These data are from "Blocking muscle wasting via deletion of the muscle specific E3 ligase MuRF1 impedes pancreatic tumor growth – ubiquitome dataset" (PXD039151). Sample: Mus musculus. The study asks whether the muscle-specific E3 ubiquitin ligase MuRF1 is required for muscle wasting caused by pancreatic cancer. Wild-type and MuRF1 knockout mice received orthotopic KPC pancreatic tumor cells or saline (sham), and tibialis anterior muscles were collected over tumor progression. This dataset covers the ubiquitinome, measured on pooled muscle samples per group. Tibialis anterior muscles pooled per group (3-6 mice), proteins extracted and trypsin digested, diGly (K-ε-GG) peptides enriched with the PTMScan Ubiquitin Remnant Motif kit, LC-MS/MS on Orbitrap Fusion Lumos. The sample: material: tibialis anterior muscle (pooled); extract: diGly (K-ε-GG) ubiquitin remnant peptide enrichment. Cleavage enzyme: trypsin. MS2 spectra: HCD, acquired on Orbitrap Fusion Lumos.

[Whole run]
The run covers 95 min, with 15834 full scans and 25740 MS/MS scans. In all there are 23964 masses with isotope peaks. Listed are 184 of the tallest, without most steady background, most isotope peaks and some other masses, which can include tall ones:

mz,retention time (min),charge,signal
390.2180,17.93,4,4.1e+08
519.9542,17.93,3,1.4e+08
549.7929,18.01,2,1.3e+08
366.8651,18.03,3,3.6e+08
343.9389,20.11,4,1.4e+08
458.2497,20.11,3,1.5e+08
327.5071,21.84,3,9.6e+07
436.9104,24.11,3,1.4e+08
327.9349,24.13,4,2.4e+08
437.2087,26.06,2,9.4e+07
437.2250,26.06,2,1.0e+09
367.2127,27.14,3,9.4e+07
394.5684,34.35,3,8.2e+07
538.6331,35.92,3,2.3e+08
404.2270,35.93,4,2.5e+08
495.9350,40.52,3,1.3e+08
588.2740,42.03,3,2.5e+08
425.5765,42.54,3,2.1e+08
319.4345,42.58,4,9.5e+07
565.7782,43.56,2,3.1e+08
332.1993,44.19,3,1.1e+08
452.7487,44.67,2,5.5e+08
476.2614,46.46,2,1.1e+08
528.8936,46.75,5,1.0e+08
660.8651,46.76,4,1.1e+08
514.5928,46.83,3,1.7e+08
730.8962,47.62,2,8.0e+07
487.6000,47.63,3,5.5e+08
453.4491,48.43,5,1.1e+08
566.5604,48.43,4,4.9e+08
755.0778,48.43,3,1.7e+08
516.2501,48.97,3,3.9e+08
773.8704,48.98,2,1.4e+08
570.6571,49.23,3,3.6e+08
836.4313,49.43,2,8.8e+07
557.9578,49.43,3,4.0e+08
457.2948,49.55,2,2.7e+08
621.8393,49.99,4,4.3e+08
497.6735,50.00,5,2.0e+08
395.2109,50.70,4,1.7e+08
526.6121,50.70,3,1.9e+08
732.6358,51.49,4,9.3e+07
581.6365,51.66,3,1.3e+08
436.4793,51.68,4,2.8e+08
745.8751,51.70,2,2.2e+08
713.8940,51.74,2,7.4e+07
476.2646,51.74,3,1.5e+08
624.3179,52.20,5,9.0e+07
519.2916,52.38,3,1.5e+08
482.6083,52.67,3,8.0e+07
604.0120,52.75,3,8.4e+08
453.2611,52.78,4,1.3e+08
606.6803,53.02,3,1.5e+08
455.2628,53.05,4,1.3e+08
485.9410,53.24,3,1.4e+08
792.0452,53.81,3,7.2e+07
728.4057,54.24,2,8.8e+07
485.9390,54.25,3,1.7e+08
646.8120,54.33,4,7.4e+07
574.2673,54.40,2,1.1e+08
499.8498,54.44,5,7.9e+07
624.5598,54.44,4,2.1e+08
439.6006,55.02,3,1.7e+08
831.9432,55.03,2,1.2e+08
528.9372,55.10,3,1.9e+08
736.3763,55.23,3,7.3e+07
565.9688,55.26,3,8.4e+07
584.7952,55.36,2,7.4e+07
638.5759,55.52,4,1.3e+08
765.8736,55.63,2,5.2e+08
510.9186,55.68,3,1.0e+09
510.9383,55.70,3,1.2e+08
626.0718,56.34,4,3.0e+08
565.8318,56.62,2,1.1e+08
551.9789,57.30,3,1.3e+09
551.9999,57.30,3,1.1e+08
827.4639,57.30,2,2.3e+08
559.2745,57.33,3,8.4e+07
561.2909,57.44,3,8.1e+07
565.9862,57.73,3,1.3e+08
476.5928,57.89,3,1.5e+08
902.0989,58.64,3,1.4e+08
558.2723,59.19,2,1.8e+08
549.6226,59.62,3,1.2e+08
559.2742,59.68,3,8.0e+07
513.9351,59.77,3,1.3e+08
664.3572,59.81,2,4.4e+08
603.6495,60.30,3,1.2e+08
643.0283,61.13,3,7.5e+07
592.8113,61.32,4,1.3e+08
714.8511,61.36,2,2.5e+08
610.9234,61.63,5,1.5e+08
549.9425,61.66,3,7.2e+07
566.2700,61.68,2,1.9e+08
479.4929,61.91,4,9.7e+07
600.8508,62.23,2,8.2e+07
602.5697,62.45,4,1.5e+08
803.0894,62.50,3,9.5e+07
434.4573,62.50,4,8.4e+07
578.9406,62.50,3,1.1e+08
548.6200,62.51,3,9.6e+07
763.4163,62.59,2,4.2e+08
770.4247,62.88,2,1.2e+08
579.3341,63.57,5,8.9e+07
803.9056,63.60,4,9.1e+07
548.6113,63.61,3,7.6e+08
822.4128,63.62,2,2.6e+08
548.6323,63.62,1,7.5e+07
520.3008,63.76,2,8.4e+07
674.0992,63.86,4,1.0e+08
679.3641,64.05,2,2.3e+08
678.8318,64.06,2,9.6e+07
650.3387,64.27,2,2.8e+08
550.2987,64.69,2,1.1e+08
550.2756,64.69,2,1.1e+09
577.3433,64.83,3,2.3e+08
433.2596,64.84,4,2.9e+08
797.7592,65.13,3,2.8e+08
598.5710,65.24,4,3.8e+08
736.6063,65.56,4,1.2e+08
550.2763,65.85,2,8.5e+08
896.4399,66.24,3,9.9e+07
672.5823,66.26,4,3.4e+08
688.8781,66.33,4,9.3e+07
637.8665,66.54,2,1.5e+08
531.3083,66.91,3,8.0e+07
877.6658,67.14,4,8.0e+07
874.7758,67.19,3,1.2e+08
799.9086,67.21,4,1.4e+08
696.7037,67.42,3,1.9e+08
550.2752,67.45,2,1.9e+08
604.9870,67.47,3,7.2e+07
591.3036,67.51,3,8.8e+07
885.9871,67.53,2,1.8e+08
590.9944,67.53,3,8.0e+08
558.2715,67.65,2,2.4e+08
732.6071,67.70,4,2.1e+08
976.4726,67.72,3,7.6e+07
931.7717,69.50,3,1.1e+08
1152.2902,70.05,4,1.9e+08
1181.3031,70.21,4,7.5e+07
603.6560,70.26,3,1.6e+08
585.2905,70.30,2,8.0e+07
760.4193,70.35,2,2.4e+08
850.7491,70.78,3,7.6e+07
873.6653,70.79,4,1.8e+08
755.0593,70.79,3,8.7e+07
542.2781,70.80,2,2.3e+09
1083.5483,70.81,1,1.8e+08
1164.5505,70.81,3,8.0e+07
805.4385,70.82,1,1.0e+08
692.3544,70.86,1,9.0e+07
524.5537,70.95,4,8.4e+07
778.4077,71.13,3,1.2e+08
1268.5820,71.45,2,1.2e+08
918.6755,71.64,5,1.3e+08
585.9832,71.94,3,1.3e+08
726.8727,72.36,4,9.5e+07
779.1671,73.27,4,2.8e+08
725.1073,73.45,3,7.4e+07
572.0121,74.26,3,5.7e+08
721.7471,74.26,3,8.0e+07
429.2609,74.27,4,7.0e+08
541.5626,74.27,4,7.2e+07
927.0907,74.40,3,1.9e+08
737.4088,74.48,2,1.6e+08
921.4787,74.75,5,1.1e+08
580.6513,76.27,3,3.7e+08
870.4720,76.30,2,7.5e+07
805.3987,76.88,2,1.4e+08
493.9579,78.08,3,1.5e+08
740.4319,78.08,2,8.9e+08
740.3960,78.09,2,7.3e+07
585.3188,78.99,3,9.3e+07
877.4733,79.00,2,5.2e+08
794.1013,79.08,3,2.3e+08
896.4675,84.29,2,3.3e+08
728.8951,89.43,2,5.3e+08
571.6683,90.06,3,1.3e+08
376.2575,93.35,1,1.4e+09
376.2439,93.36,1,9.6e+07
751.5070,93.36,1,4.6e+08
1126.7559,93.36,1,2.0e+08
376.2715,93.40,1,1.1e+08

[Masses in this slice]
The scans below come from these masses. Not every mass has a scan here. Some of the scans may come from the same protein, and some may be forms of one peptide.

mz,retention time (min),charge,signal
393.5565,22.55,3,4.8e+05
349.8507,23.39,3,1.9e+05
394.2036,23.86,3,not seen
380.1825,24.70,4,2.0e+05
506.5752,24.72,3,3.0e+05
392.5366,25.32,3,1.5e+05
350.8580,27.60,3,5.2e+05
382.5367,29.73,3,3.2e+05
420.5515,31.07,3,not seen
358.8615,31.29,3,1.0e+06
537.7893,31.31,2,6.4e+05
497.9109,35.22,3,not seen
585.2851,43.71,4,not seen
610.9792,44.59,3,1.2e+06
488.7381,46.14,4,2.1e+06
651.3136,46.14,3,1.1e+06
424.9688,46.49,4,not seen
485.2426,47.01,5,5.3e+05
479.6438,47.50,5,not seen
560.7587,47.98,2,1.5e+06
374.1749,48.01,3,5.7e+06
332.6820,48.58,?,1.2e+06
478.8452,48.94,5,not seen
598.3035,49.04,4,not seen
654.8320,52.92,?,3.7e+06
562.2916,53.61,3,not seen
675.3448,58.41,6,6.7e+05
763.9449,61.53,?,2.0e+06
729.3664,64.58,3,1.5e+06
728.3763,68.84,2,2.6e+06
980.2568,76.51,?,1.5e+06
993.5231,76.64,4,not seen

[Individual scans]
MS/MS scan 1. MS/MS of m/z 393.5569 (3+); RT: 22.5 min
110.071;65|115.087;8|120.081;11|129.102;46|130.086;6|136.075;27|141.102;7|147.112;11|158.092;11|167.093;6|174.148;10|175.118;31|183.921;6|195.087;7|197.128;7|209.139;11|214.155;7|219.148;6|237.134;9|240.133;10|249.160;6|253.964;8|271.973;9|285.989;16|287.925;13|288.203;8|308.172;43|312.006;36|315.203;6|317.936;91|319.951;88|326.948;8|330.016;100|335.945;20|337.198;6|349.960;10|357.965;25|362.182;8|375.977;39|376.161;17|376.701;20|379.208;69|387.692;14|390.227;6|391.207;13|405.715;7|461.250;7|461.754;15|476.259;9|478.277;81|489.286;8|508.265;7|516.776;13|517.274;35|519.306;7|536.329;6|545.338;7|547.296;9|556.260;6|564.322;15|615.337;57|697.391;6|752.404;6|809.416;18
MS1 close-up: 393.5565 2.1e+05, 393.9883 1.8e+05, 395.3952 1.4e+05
Interpretation: KQLGHHVGFR
Estimated confidence: very high
Not ruled out: none in contention
Source protein: Nebulin (Neb, A0A571BF58)
Matched peaks:
110.071	Imm-H
120.081	b(2)-H2O++
158.092	y(1)-NH3
175.118	y(1)
240.133	b(2)-NH3
308.172	y(5)++
362.182	y(3)-NH3
376.701	y(6)++
379.208	y(3)
461.250	y(4)-NH3
461.754	y(8)++
478.277	y(4)
517.274	y(9)-NH3++
536.329	a(5)
547.296	b(5)-NH3
564.322	b(5)
615.337	y(5)
809.416	y(7)

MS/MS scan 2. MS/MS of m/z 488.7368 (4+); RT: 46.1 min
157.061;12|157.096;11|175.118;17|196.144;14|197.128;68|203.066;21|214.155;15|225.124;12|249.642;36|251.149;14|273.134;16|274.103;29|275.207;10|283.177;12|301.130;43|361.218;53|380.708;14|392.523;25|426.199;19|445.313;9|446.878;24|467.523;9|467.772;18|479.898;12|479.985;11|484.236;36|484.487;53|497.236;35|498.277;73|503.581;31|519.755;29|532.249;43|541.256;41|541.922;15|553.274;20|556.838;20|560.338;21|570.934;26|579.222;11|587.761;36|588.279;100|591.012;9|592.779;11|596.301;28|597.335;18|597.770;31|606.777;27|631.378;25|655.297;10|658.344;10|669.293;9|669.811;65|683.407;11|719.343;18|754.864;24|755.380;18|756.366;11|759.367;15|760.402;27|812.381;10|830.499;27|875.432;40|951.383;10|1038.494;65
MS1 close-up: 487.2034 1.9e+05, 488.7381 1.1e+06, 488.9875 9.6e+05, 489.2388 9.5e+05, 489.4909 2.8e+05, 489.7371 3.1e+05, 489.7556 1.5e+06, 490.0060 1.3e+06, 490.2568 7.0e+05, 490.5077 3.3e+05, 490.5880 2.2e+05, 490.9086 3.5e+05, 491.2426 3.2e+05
Interpretation: QLSDAVYHYDYVHSVR
Estimated confidence: very high
Not ruled out: none in contention
Source protein: Nebulin (Neb, A0A571BF58)
Matched peaks:
175.118	y(1)
203.066	int. SD
214.155	a(2)
225.124	b(2)-NH3
249.642	y(4)++
273.134	int. YH-CO
274.103	int. SDA
301.130	int. YH
361.218	y(3)
380.708	y(6)++
392.523	y(9)+++
426.199	b(4)-H2O
446.878	y(10)+++
479.898	y(11)+++
484.236	prec-H2O++++
484.487	prec-NH3++++
497.236	b(5)-H2O
498.277	y(4)
503.581	y(12)+++
519.755	y(8)++
541.922	y(13)+++
570.934	y(14)+++
579.222	int. YHYD
587.761	b(10)-H2O++
588.279	y(9)++
596.301	b(6)-H2O
597.335	y(5)
669.293	b(11)-H2O++
669.811	y(10)++
719.343	y(11)++
754.864	y(12)++
759.367	b(7)-H2O
760.402	y(6)
812.381	y(13)++
875.432	y(7)
1038.494	y(8)

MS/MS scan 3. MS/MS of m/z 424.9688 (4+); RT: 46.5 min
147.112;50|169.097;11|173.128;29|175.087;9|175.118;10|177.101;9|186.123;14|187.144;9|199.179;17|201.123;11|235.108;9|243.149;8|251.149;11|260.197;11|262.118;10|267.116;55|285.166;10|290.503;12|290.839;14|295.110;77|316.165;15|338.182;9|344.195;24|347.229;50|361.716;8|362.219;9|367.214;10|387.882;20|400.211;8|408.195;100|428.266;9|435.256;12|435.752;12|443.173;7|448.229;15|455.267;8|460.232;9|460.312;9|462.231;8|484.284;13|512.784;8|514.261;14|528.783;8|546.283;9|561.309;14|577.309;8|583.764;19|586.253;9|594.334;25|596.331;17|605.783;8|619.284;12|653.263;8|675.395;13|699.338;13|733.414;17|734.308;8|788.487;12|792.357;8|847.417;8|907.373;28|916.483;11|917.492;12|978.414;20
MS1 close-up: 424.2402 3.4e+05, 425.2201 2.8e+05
Interpretation: MKDYDLREDAISIK
Estimated confidence: high
Not ruled out: none in contention
Source protein: Nebulin (Neb, A0A571BF58)
Matched peaks:
147.112	y(1)
260.197	y(2)
347.229	y(3)
460.312	y(4)
583.764	b(9)++
619.284	b(10)++
653.263	b(5)

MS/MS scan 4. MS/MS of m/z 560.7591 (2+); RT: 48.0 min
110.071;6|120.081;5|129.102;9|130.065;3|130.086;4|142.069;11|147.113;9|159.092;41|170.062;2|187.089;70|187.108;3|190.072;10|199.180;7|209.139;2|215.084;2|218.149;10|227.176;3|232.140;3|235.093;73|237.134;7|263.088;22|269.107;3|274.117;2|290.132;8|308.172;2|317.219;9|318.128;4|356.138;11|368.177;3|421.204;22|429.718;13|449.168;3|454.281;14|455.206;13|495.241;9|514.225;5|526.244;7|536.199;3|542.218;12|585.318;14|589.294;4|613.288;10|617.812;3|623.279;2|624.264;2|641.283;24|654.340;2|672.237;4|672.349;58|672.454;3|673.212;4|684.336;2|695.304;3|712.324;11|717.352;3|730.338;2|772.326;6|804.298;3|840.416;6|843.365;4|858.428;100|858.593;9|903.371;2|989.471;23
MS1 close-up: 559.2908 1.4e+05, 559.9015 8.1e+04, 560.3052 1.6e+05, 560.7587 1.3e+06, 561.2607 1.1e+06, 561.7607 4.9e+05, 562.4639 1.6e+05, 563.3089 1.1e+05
Interpretation: MMWSMHVAK
Estimated confidence: very high
Not ruled out: none in contention
Source protein: Nebulin (Neb, A0A571BF58)
Matched peaks:
110.071	Imm-H
129.102	y(1)-H2O
130.086	y(1)-NH3
147.113	y(1)
159.092	Imm-W
209.139	int. HV-CO
218.149	y(2)
235.093	a(2)
237.134	int. HV
263.088	b(2)
269.107	int. MH
274.117	int. WS
290.132	int. MW-CO
308.172	int. HVA
317.219	y(3)
318.128	int. MW
356.138	int. SMH
368.177	int. MHV
421.204	y(7)-NH3++
429.718	y(7)++
449.168	b(3)
454.281	y(4)
455.206	int. SMHV
495.241	y(8)++
536.199	b(4)
542.218	int. WSMH
585.318	y(5)
654.340	y(6)-H2O
672.349	y(6)
804.298	b(6)
840.416	y(7)-H2O
858.428	y(7)
903.371	b(7)
989.471	y(8)

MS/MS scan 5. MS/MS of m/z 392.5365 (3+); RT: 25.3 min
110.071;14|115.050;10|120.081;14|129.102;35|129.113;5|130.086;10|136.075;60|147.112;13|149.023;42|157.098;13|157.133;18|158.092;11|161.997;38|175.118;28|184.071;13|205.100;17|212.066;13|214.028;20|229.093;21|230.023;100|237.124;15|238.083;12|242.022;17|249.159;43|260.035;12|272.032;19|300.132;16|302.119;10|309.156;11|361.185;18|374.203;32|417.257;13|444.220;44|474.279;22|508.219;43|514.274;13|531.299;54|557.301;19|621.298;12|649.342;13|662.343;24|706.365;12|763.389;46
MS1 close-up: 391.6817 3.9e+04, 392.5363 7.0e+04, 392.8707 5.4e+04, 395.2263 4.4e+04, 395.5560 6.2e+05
Interpretation: NNAITMNK(gg)R
Estimated confidence: very high
Not ruled out: none in contention
Source protein: Nebulin (Neb, A0A571BF58)
Matched peaks:
129.113	Imm-R
158.092	y(1)-NH3
175.118	y(1)
212.066	b(2)-NH3
229.093	b(2)
300.132	b(3)
417.257	y(2)
514.274	y(3)-NH3
531.299	y(3)
662.343	y(4)
763.389	y(5)

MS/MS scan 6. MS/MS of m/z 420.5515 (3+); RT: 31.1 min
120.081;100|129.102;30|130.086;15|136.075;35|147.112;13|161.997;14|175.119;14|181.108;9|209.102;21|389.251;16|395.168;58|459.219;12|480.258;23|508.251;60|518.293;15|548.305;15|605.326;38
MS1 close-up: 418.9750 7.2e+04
Interpretation: HAADIFSEK(gg)K
Estimated confidence: very high
Not ruled out: none in contention
Source protein: Nebulin (Neb, A0A571BF58)
Matched peaks:
120.081	Imm-F
129.102	y(1)-H2O
130.086	y(1)-NH3
147.112	y(1)
181.108	a(2)
209.102	b(2)
389.251	y(2)
395.168	b(4)
459.219	int. SEK(gg)
480.258	a(5)
508.251	b(5)
518.293	y(3)
605.326	y(4)

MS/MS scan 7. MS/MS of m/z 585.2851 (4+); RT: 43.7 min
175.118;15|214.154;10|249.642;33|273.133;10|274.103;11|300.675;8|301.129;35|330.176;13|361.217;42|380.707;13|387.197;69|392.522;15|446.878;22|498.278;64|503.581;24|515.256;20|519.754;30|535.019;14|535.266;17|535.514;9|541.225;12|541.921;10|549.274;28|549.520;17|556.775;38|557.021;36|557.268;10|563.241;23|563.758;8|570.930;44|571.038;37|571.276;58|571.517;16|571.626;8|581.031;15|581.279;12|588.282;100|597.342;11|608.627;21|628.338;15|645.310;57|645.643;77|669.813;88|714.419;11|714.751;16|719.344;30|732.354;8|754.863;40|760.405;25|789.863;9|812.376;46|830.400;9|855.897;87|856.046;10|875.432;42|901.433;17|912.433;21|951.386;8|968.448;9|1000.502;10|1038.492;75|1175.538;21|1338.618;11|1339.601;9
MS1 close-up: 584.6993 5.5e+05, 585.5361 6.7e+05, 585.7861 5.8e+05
Compared with scan 2, the neutral mass is about 386.19 Da heavier. The peaks in common include scan 2's y(10)++, y(10)+++, y(11)++, y(12)++, y(12)+++, y(13)++, y(13)+++ and y(14)+++. Moved by the same mass, divided by the ion's charge: scan 2's y(11)+++ to 608.627 (y(15)+++ here).
Interpretation: SGK(gg)QLSDAVYHYDYVHSVR
Estimated confidence: very high
Not ruled out: none in contention
Source protein: Nebulin (Neb, A0A571BF58)
Matched peaks:
175.118	y(1)
249.642	y(4)++
273.133	int. YH-CO
274.103	int. SDA
301.129	int. YH
361.217	y(3)
380.707	y(6)++
387.197	b(3)
392.522	y(9)+++
446.878	y(10)+++
498.278	y(4)
503.581	y(12)+++
515.256	b(4)
519.754	y(8)++
541.225	int. YDYV
541.921	y(13)+++
549.274	y(17)++++
549.520	y(17)++++ isotope
570.930	y(14)+++
581.031	prec-NH3++++
581.279	prec-NH3++++ isotope
588.282	y(9)++
597.342	y(5)
608.627	y(15)+++
628.338	b(5)
669.813	y(10)++
719.344	y(11)++
732.354	b(12)++
754.863	y(12)++
760.405	y(6)
789.863	b(13)++
812.376	y(13)++
830.400	b(7)
855.897	y(14)++
875.432	y(7)
901.433	b(8)
912.433	y(15)++
1000.502	b(9)
1038.492	y(8)
1338.618	y(10)

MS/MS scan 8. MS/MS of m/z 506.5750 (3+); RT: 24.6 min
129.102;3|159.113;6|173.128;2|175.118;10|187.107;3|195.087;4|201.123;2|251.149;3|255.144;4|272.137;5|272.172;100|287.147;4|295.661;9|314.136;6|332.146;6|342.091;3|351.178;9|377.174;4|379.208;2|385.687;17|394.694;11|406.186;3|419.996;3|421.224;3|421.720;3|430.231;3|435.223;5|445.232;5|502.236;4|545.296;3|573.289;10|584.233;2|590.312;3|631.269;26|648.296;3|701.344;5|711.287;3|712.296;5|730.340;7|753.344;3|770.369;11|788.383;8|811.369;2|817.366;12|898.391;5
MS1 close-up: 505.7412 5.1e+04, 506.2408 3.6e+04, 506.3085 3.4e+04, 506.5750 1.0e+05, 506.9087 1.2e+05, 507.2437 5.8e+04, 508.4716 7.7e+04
Interpretation: GHHIGAQSVEDDPR
Estimated confidence: very high
Not ruled out: none in contention
Source protein: Nebulin (Neb, A0A571BF58)
Matched peaks:
159.113	int. SV-CO
175.118	y(1)
187.107	int. SV
195.087	b(2)
251.149	int. HI
255.144	y(2)-NH3
272.172	y(2)
287.147	b(6)++
314.136	b(3)-H2O
332.146	b(3)
351.178	b(7)++
379.208	int. HIGA
385.687	b(8)-H2O++
394.694	b(8)++
435.223	b(9)-H2O++
445.232	b(4)
545.296	a(6)
573.289	b(6)
631.269	y(5)
701.344	b(7)
730.340	y(6)
770.369	b(8)-H2O
788.383	b(8)
817.366	y(7)

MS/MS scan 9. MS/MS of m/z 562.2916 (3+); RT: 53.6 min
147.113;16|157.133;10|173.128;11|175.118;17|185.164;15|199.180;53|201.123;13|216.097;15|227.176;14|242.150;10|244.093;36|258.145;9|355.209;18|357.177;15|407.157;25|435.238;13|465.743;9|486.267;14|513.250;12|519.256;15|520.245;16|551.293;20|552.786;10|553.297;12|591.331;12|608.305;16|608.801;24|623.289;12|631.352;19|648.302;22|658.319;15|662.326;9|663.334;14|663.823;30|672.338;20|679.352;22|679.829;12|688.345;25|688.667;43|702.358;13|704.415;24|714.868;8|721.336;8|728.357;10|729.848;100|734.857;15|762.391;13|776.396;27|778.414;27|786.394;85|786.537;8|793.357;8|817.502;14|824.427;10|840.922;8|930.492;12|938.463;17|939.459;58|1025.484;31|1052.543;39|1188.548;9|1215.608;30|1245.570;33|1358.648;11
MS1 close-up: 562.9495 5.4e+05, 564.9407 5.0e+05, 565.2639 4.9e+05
Interpretation: ILDQYLYKEGWEK
Estimated confidence: very high
Not ruled out: none in contention
Source protein: Nebulin (Neb, A0A571BF58)
Matched peaks:
147.113	y(1)
199.180	a(2)
216.097	int. DQ-CO
227.176	b(2)
244.093	int. DQ
258.145	y(2)-H2O
357.177	int. LDQ
407.157	int. DQY
519.256	y(4)
520.245	int. LDQY
608.305	y(9)++
648.302	y(5)
663.334	y(10)-H2O++
663.823	y(10)-NH3++
672.338	y(10)++
721.336	y(11)-NH3++
729.848	y(11)++
776.396	y(6)
786.394	y(12)++
939.459	y(7)
1052.543	y(8)
1215.608	y(9)

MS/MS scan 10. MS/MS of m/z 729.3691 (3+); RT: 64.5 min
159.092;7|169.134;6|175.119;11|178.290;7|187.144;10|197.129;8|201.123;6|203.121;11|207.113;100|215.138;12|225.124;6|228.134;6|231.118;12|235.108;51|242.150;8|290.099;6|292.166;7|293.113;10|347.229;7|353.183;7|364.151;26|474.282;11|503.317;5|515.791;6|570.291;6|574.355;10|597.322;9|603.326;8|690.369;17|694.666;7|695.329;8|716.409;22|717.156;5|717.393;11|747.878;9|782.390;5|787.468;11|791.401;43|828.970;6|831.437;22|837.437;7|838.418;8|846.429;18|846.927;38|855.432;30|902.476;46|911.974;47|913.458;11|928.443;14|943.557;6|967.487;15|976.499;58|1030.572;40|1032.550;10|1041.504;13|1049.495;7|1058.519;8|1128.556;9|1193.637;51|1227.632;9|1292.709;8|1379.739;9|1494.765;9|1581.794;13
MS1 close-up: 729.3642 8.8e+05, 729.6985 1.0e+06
Interpretation: AYELQSDSVYKADLEWLR
Estimated confidence: high
Not ruled out: none in contention
Source protein: Nebulin (Neb, A0A571BF58)
Matched peaks:
159.092	Imm-W
175.119	y(1)
207.113	a(2)
235.108	b(2)
242.150	int. LQ
290.099	int. SDS
292.166	int. YK
293.113	int. YE
364.151	b(3)
474.282	y(3)
515.791	y(8)++
597.322	y(9)++
603.326	y(4)
690.369	y(11)++
716.409	y(5)
747.878	y(12)++
782.390	y(13)-H2O++
791.401	y(13)++
831.437	y(6)
846.429	y(14)-H2O++
846.927	y(14)-NH3++
855.432	y(14)++
902.476	y(7)
911.974	y(15)++
967.487	y(16)-H2O++
976.499	y(16)++
1030.572	y(8)
1193.637	y(9)
1292.709	y(10)
1379.739	y(11)
1494.765	y(12)
1581.794	y(13)

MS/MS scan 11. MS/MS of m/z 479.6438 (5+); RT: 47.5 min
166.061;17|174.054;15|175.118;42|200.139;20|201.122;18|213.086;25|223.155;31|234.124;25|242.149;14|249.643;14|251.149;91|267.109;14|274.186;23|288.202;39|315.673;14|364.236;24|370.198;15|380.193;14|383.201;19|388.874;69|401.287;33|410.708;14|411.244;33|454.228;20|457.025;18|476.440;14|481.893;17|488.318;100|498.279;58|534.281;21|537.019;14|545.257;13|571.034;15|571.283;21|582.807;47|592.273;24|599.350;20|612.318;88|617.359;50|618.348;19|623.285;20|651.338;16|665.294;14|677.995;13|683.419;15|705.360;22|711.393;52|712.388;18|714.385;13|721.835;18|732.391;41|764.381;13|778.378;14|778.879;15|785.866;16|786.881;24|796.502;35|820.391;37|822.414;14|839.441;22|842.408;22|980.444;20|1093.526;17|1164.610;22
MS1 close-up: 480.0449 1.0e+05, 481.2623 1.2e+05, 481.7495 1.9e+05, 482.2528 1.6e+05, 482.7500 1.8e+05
Interpretation: LHLHEW(kyn)IC(cam)HPDLQVNSHVR
Estimated confidence: high
Not ruled out: none in contention
Source protein: Nebulin (Neb, A0A571BF58)
Matched peaks:
175.118	y(1)
213.086	int. PD
223.155	a(2)
242.149	b(4)-H2O++
249.643	y(4)++
251.149	b(2)
267.109	int. HE
274.186	y(2)
315.673	b(5)++
364.236	b(3)
380.193	int. LHE
388.874	y(10)+++
410.708	b(6)++
411.244	y(3)
454.228	int. PDLQ
457.025	y(18)^5
498.279	y(4)
534.281	y(9)++
582.807	y(10)++
612.318	y(5)
651.338	y(11)++
711.393	y(6)
721.835	b(11)++
778.378	b(12)++
778.879	y(13)-H2O++
822.414	y(7)-NH3
839.441	y(7)
842.408	b(13)++
1093.526	b(8)
1164.610	y(10)

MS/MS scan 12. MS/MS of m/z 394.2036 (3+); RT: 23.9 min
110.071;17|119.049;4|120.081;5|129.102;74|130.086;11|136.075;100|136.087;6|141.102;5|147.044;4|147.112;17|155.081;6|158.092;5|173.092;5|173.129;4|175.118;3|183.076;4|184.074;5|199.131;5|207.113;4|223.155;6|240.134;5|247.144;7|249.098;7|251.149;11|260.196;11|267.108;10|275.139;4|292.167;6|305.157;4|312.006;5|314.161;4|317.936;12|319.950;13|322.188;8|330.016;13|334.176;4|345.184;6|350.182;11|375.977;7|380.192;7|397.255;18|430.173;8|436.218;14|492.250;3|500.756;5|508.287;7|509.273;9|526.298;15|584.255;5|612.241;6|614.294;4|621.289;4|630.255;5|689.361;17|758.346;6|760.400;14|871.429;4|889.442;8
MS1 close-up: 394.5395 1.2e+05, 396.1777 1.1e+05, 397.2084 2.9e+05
Interpretation: YKEAYEHIK
Estimated confidence: very high
Not ruled out: none in contention
Source protein: Nebulin (Neb, A0A571BF58)
Matched peaks:
110.071	Imm-H
129.102	y(1)-H2O
130.086	y(1)-NH3
136.075	Imm-Y
147.112	y(1)
199.131	y(3)++
223.155	int. HI-CO
249.098	int. EH-H2O
251.149	int. HI
260.196	y(2)
267.108	int. EH
275.139	b(2)-NH3
292.167	b(2)
345.184	y(5)++
380.192	int. EHI
397.255	y(3)
430.173	int. YEH
436.218	y(7)-H2O++
492.250	b(4)
500.756	y(8)-NH3++
508.287	y(4)-H2O
509.273	y(8)++
526.298	y(4)
689.361	y(5)
760.400	y(6)
871.429	y(7)-H2O
889.442	y(7)

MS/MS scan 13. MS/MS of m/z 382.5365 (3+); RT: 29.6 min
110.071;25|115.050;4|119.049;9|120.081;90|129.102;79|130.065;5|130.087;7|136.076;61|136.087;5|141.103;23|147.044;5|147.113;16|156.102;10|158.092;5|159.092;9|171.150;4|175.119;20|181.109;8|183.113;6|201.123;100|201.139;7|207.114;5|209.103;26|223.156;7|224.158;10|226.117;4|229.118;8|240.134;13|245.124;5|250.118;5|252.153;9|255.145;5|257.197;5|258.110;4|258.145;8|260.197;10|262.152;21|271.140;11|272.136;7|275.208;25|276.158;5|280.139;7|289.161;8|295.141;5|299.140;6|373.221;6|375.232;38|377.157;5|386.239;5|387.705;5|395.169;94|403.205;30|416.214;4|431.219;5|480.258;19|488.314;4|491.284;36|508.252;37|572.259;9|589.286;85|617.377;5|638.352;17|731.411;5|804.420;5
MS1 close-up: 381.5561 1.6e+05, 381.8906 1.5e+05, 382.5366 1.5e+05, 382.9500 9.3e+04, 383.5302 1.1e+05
Compared with scan 6, the neutral mass is about 114.05 Da lighter. Shared peaks include scan 6's b(2), b(4), b(5) and y(1). Moved by the same mass: that scan's y(2) to 275.208, y(4) to 491.284.
Interpretation: HAADIFSEKK
Estimated confidence: very high
Not ruled out: none in contention
Source protein: Nebulin (Neb, A0A571BF58)
Matched peaks:
110.071	Imm-H
120.081	Imm-F
129.102	y(1)-H2O
130.087	y(1)-NH3
147.113	y(1)
181.109	a(2)
209.103	b(2)
257.197	y(2)-H2O
258.110	int. AAD
275.208	y(2)
280.139	b(3)
377.157	b(4)-H2O
386.239	y(3)-H2O
395.169	b(4)
480.258	a(5)
491.284	y(4)
508.252	b(5)
638.352	y(5)

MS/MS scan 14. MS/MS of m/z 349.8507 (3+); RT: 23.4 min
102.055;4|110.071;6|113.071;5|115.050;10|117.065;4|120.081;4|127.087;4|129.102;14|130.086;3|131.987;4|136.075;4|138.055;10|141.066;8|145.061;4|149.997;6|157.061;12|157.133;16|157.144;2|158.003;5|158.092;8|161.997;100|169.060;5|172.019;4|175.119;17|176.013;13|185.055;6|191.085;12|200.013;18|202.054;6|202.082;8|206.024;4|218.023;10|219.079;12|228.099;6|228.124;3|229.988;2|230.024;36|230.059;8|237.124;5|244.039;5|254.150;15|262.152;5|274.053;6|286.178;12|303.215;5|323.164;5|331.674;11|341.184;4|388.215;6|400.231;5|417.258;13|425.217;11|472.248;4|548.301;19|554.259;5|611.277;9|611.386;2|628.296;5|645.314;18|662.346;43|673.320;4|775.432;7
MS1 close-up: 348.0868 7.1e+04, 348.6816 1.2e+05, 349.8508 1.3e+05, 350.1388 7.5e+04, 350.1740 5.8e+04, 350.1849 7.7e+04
Interpretation: SNALNMNKR
Estimated confidence: very high
Not ruled out: none in contention
Source protein: Nebulin (Neb, A0A571BF58)
Matched peaks:
158.092	y(1)-NH3
175.119	y(1)
185.055	b(2)-NH3
202.082	b(2)
303.215	y(2)
323.164	y(5)-NH3++
331.674	y(5)++
388.215	y(6)++
400.231	y(3)-NH3
417.258	y(3)
472.248	y(8)-NH3++
548.301	y(4)
645.314	y(5)-NH3
662.346	y(5)
775.432	y(6)

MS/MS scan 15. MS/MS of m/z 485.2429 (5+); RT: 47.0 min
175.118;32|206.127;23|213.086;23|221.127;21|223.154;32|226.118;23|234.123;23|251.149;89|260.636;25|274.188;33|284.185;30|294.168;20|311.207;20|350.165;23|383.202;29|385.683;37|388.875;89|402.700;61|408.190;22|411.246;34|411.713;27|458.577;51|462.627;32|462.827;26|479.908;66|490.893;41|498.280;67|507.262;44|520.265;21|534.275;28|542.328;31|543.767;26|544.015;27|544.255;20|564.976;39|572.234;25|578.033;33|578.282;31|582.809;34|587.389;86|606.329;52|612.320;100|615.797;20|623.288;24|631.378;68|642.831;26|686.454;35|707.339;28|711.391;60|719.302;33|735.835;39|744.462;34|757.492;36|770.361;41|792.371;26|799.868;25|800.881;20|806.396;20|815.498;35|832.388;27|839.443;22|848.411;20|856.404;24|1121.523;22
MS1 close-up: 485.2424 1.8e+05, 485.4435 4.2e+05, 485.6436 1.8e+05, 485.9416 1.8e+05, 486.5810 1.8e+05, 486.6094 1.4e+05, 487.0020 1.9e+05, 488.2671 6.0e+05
Against scan 11, the neutral mass is about 28.00 Da heavier. Shared peaks include that scan's y(3), y(4), y(5), y(6), y(7), y(9)++, y(10)++ and y(10)+++. Shifted by that mass, divided by the ion's charge: scan 11's b(8) to 1121.523, b(11)++ to 735.835, b(12)++ to 792.371, b(13)++ to 856.404, y(18)^5 to 462.627.
Interpretation: LHLHEW(diox)IC(cam)HPDLQVNSHVR
Estimated confidence: high
Not ruled out: none in contention
Source protein: Nebulin (Neb, A0A571BF58)
Matched peaks:
175.118	y(1)
206.127	y(3)++
223.154	a(2)
251.149	b(2)
274.188	y(2)
388.875	y(10)+++
411.246	y(3)
411.713	y(7)-NH3++
462.627	y(18)^5
462.827	y(18)^5 isotope
490.893	b(11)+++
498.280	y(4)
534.275	y(9)++
582.809	y(10)++
612.320	y(5)
642.831	y(11)-NH3++
711.391	y(6)
735.835	b(11)++
770.361	y(18)+++
792.371	b(12)++
839.443	y(7)
848.411	b(6)
856.404	b(13)++
1121.523	b(8)

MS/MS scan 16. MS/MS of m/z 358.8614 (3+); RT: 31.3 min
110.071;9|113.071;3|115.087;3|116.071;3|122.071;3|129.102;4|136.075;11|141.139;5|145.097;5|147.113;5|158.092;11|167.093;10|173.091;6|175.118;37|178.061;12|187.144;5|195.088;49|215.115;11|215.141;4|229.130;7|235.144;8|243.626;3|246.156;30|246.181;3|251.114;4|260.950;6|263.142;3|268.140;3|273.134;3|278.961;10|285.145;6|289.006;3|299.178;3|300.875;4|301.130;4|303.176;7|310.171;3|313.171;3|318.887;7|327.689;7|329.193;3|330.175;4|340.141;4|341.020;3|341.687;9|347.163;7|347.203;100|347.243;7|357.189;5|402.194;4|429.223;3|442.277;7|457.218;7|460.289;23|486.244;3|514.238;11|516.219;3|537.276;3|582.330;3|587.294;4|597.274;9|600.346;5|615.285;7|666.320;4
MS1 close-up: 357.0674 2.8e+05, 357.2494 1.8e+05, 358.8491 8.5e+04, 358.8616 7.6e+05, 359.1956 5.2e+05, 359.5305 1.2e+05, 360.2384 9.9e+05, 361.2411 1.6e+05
Interpretation: GHYVGTLTAR
Estimated confidence: very high
Not ruled out: none in contention
Source protein: Nebulin (Neb, A0A571BF58)
Matched peaks:
110.071	Imm-H
136.075	Imm-Y
145.097	int. TA-CO
158.092	y(1)-NH3
167.093	a(2)
173.091	int. TA
175.118	y(1)
187.144	int. TL-CO
195.088	b(2)
215.141	int. TL
229.130	y(2)-NH3
246.156	y(2)
273.134	int. HY-CO
301.130	int. HY
329.193	y(3)-H2O
330.175	y(3)-NH3
340.141	b(3)-H2O
347.203	y(3)
429.223	a(4)
442.277	y(4)-H2O
457.218	b(4)
460.289	y(4)
486.244	a(5)
514.238	b(5)
587.294	a(6)
597.274	b(6)-H2O
600.346	y(6)-H2O
615.285	b(6)

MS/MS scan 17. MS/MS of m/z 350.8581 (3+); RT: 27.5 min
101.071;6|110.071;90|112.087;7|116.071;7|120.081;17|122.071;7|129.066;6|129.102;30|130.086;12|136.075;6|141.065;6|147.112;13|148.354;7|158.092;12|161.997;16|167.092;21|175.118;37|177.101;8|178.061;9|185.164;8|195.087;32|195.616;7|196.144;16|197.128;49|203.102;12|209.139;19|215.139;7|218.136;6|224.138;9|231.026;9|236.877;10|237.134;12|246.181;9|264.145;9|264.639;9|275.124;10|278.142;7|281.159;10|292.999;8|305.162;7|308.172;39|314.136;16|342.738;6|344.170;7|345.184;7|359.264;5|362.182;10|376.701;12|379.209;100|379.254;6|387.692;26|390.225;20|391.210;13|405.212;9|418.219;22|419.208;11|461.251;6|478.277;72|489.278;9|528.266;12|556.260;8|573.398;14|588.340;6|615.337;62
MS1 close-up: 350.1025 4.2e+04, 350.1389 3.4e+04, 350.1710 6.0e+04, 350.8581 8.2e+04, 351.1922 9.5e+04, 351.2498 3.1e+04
Compared with scan 1, the neutral mass is about 128.10 Da lighter. The peaks in common include that scan's y(1), y(3), y(4), y(5), y(5)++ and y(6)++.
Interpretation: QLGHHVGFR
Estimated confidence: very high
Not ruled out: none in contention
Source protein: Nebulin (Neb, A0A571BF58)
Matched peaks:
101.071	a(1)
110.071	Imm-H
112.087	Imm-R-NH3
120.081	Imm-F
158.092	y(1)-NH3
167.092	int. GH-CO
175.118	y(1)
195.087	int. GH
209.139	int. HV-CO
224.138	b(2)-H2O
237.134	int. HV
275.124	int. HH
278.142	b(5)-H2O++
281.159	b(3)-H2O
305.162	y(2)-NH3
308.172	y(5)++
345.184	prec-NH3+++
362.182	y(3)-NH3
376.701	y(6)++
379.209	y(3)
405.212	y(7)++
418.219	b(4)-H2O
419.208	b(4)-NH3
461.251	y(4)-NH3
478.277	y(4)
556.260	b(5)-NH3
615.337	y(5)

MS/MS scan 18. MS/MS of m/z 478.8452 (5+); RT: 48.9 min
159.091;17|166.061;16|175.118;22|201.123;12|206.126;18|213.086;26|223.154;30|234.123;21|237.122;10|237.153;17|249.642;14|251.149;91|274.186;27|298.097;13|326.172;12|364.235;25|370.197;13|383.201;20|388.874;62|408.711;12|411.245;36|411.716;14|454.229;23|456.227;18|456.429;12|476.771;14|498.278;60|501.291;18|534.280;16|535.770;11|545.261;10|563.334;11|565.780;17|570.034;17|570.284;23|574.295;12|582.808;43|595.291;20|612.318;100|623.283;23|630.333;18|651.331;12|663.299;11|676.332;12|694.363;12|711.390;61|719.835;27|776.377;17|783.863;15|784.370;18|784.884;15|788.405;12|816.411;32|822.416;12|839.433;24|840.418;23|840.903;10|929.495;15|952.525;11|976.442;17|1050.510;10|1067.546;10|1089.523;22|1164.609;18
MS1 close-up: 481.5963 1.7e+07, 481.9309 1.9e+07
Relative to scan 11, this peptide measures about 3.99 Da lighter. The peaks in common include that scan's y(4)++, y(5), y(6), y(9)++, y(10), y(10)++, y(10)+++ and y(11)++. Shifted by that mass, divided by the ion's charge: scan 11's b(6)++ to 408.711, b(8) to 1089.523, b(11)++ to 719.835, b(12)++ to 776.377, y(18)^5 to 456.227.
Interpretation: LHLHEWIC(cam)HPDLQVNSHVR
Estimated confidence: very high
Not ruled out: none in contention
Source protein: Nebulin (Neb, A0A571BF58)
Matched peaks:
159.091	Imm-W
175.118	y(1)
206.126	y(3)++
213.086	int. PD
223.154	a(2)
249.642	y(4)++
251.149	b(2)
274.186	y(2)
298.097	int. C(cam)H
326.172	int. PDL
364.235	b(3)
388.874	y(10)+++
408.711	b(6)++
411.245	y(3)
411.716	y(7)-NH3++
454.229	int. PDLQ
456.227	y(18)^5
456.429	y(18)^5 isotope
476.771	y(8)++
498.278	y(4)
501.291	b(4)
534.280	y(9)++
545.261	b(8)++
574.295	y(10)-NH3++
582.808	y(10)++
595.291	y(5)-NH3
612.318	y(5)
630.333	b(5)
651.331	y(11)++
694.363	y(6)-NH3
711.390	y(6)
719.835	b(11)++
776.377	b(12)++
816.411	b(6)
822.416	y(7)-NH3
929.495	b(7)
952.525	y(8)
1067.546	y(9)
1089.523	b(8)
1164.609	y(10)

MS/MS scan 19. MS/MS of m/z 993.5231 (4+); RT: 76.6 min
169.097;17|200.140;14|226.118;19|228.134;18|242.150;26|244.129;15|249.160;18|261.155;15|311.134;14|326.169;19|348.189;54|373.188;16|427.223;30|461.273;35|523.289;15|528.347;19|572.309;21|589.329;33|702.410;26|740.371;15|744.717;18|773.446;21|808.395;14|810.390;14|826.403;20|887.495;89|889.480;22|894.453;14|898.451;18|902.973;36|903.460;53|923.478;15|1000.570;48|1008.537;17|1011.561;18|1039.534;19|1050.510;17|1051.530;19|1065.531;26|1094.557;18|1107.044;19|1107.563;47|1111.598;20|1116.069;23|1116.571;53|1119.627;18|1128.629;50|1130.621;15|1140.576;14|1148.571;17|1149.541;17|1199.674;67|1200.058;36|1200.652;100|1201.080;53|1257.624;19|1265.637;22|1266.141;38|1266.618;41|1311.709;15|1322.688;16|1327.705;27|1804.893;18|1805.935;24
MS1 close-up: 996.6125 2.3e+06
Interpretation: LYQEAWN(deam)KDKTNISLPLDTPAMLQAQINALQISNK
Estimated confidence: very low
Not ruled out: LYQEAWNKDKTN(deam)ISLPLDTPAMLQAQINALQISNK [very low]; LYQ(deam)EAWNKDKTNISLPLDTPAMLQAQINALQISNK [very low]; LYQEAWNKDKTNISLPLDTPAMLQAQINALQISNK selected as M+1 [very low]
Source protein: Nebulin (Neb, A0A571BF58), if the peptide is right
Matched peaks under the best match:
169.097	int. PA
200.140	int. NI-CO
228.134	int. NI
242.150	int. LQ
244.129	y(2)-NH3
249.160	a(2)
261.155	y(2)
326.169	int. PLD
348.189	y(3)
373.188	int. MLQ
427.223	int. PLDT
461.273	y(4)
572.309	y(5)-NH3
589.329	y(5)
702.410	y(6)
744.717	b(19)+++
773.446	y(7)
887.495	y(8)
894.453	b(15)-H2O++
903.460	b(15)++
1000.570	y(9)
1008.537	b(17)++
1107.563	b(19)-H2O++
1111.598	y(10)-NH3
1116.571	b(19)++
1128.629	y(10)
1149.541	b(9)
1199.674	y(11)
1257.624	b(22)-NH3++
1266.141	b(22)++
1322.688	b(23)++
1805.935	b(15)

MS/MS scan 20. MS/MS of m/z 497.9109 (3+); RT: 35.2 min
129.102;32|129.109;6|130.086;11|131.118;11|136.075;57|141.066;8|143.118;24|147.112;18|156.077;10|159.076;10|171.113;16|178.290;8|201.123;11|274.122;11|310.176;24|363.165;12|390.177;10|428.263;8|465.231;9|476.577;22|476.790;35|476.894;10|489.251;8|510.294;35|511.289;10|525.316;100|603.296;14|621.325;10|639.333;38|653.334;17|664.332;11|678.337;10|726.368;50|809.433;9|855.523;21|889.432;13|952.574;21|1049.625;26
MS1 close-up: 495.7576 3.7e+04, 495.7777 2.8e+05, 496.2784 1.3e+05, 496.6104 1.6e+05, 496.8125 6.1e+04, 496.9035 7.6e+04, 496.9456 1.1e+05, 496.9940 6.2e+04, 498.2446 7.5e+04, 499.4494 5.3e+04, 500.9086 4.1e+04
Interpretation: M(ox)NKVNYSESLYK
Estimated confidence: very high
Not ruled out: none in contention
Source protein: Nebulin (Neb, A0A571BF58)
Matched peaks:
129.102	y(1)-H2O
130.086	y(1)-NH3
136.075	Imm-Y
147.112	y(1)
310.176	y(2)
390.177	b(3)
476.577	prec-CH4SO+++
489.251	b(4)
510.294	y(4)
603.296	b(5)
621.325	y(5)-H2O
639.333	y(5)
664.332	y(11)-NH3++
726.368	y(6)
889.432	y(7)

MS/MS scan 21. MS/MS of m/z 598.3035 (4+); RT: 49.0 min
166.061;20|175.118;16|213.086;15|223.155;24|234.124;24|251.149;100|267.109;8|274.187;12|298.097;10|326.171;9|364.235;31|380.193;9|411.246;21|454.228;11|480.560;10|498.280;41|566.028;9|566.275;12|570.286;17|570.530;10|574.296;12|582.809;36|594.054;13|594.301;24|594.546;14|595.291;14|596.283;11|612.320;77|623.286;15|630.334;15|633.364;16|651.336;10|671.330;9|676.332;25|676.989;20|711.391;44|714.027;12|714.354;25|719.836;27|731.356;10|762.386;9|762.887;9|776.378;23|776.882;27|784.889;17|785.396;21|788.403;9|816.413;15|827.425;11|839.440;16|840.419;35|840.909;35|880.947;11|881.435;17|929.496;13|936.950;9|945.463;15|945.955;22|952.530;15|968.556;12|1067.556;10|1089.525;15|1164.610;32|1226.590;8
Same neutral mass as scan 18, at another charge and at about the same time. Recurring here: that scan's y(4), y(5), y(6), y(8), y(9), y(10), y(10)++ and y(11)++.
Interpretation: LHLHEWIC(cam)HPDLQVNSHVR
Estimated confidence: very high
Not ruled out: none in contention
Source protein: Nebulin (Neb, A0A571BF58)
Matched peaks:
175.118	y(1)
213.086	int. PD
223.155	a(2)
251.149	b(2)
267.109	int. HE
274.187	y(2)
298.097	int. C(cam)H
326.171	int. PDL
364.235	b(3)
380.193	int. LHE
411.246	y(3)
454.228	int. PDLQ
498.280	y(4)
566.275	int. LHEW
574.296	y(10)-NH3++
582.809	y(10)++
594.054	prec-NH3++++
594.301	y(5)-H2O
595.291	y(5)-NH3
612.320	y(5)
630.334	b(5)
651.336	y(11)++
676.332	y(16)+++
711.391	y(6)
714.027	y(17)+++
719.836	b(11)++
731.356	y(12)++
776.378	b(12)++
776.882	b(12)++ isotope
816.413	b(6)
839.440	y(7)
840.419	b(13)++
880.947	y(14)++
881.435	b(14)-NH3++
929.496	b(7)
936.950	y(15)-NH3++
945.463	y(15)++
952.530	y(8)
1067.556	y(9)
1089.525	b(8)
1164.610	y(10)
1226.590	b(9)

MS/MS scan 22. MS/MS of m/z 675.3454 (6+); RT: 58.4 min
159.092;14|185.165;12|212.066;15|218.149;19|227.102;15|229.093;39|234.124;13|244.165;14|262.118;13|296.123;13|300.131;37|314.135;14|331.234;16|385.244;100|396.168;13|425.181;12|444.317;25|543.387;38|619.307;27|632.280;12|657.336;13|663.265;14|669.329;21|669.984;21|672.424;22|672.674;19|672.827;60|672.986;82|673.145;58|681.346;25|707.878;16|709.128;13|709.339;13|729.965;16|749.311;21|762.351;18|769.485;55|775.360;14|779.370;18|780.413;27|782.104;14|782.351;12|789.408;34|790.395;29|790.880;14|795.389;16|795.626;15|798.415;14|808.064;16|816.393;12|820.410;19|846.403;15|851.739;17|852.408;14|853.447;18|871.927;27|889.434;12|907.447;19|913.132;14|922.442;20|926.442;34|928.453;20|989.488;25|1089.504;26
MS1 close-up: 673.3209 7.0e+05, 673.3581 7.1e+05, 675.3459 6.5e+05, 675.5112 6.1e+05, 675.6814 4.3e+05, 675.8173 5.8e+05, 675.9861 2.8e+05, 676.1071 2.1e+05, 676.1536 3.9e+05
Interpretation: NNAITMNHHLYTEAWNKDKTTVHIMPDTPEVILAK selected as M+1
Estimated confidence: high
Not ruled out: none in contention
Source protein: Nebulin (Neb, A0A571BF58)
Matched peaks:
159.092	Imm-W
212.066	b(2)-NH3
218.149	y(2)
229.093	b(2)
296.123	int. PDT-H2O
300.131	b(3)
314.135	int. PDT
331.234	y(3)
385.244	y(7)++
444.317	y(4)
543.387	y(5)
672.424	y(6)
769.485	y(7)
907.447	b(23)+++
913.132	y(24)+++

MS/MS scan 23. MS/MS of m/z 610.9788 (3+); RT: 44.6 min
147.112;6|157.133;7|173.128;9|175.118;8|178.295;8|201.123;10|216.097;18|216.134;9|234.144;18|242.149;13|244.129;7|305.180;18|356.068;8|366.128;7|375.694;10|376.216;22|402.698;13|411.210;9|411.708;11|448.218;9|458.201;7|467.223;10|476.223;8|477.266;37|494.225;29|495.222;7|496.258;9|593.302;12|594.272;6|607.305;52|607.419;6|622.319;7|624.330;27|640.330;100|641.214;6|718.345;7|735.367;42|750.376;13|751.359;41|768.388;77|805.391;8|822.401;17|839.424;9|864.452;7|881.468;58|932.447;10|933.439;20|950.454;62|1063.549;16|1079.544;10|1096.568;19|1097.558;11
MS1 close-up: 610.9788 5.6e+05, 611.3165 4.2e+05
Interpretation: KSYDLQSQLQYTAASK
Estimated confidence: very high
Not ruled out: none in contention
Source protein: Nebulin (Neb, A0A571BF58)
Matched peaks:
147.112	y(1)
216.097	int. QS
216.134	b(2)
234.144	y(2)
242.149	int. LQ
244.129	int. TAA
305.180	y(3)
366.128	int. SYD
375.694	y(7)-H2O++
376.216	y(4)
402.698	b(7)-H2O++
411.708	b(7)++
467.223	b(8)-NH3++
476.223	b(4)-H2O
477.266	y(5)
494.225	b(4)
496.258	y(9)-H2O++
607.305	b(5)
622.319	y(6)-H2O
640.330	y(6)
718.345	b(6)-NH3
735.367	b(6)
750.376	y(7)-H2O
751.359	y(7)-NH3
768.388	y(7)
822.401	b(7)
864.452	y(8)-NH3
881.468	y(8)
932.447	b(8)-H2O
933.439	b(8)-NH3
950.454	b(8)
1063.549	b(9)
1079.544	y(10)-NH3
1096.568	y(10)

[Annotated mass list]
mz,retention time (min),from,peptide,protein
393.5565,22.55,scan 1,KQLGHHVGFR,Neb
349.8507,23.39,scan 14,SNALNMNKR,Neb
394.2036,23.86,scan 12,YKEAYEHIK,Neb
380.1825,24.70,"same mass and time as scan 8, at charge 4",GHHIGAQSVEDDPR,Neb
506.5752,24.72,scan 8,GHHIGAQSVEDDPR,Neb
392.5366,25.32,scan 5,NNAITMNK(gg)R,Neb
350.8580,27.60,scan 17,QLGHHVGFR,Neb
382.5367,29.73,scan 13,HAADIFSEKK,Neb
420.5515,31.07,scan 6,HAADIFSEK(gg)K,Neb
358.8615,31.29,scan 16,GHYVGTLTAR,Neb
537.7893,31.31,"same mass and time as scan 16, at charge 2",GHYVGTLTAR,Neb
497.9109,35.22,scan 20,M(ox)NKVNYSESLYK,Neb
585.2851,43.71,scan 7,SGK(gg)QLSDAVYHYDYVHSVR,Neb
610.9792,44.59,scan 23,KSYDLQSQLQYTAASK,Neb
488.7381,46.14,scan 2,QLSDAVYHYDYVHSVR,Neb
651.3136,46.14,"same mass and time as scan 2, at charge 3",QLSDAVYHYDYVHSVR,Neb
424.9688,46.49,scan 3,MKDYDLREDAISIK,Neb
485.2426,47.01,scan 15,LHLHEW(diox)IC(cam)HPDLQVNSHVR,Neb
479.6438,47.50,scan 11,LHLHEW(kyn)IC(cam)HPDLQVNSHVR,Neb
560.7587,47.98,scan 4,MMWSMHVAK,Neb
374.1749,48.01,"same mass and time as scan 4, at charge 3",MMWSMHVAK,Neb
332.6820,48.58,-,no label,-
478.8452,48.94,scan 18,LHLHEWIC(cam)HPDLQVNSHVR,Neb
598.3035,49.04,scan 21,LHLHEWIC(cam)HPDLQVNSHVR,Neb
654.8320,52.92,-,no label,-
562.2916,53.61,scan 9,ILDQYLYKEGWEK,Neb
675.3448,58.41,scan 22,NNAITMNHHLYTEAWNKDKTTVHIMPDTPEVILAK selected as M+1,Neb
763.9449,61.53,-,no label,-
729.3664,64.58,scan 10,AYELQSDSVYKADLEWLR,Neb
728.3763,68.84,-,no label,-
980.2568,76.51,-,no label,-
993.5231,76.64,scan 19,LYQEAWN(deam)KDKTNISLPLDTPAMLQAQINALQISNK (only a guess),"Neb, if the peptide is right"

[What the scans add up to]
- Scans 1, 2, 3, 4, 5, 6, 7, 8, 9, 10, 11, 12, 13, 14, 15, 16, 17, 18, 20, 21, 22 and 23: 18 peptides of Nebulin (Neb, A0A571BF58). These scans cover residues 2569-2577, 2708-2742, 2951-2959, 2986-2997, 3194-3202, 3977-3990, 4013-4026, 4099-4116, 4253-4262, 4741-4750, 4861-4870, 4932-4944, 5348-5363, 5539-5557, 5629-5647 and 5709-5717 of its 7523 residues. Scan 19 may belong here too.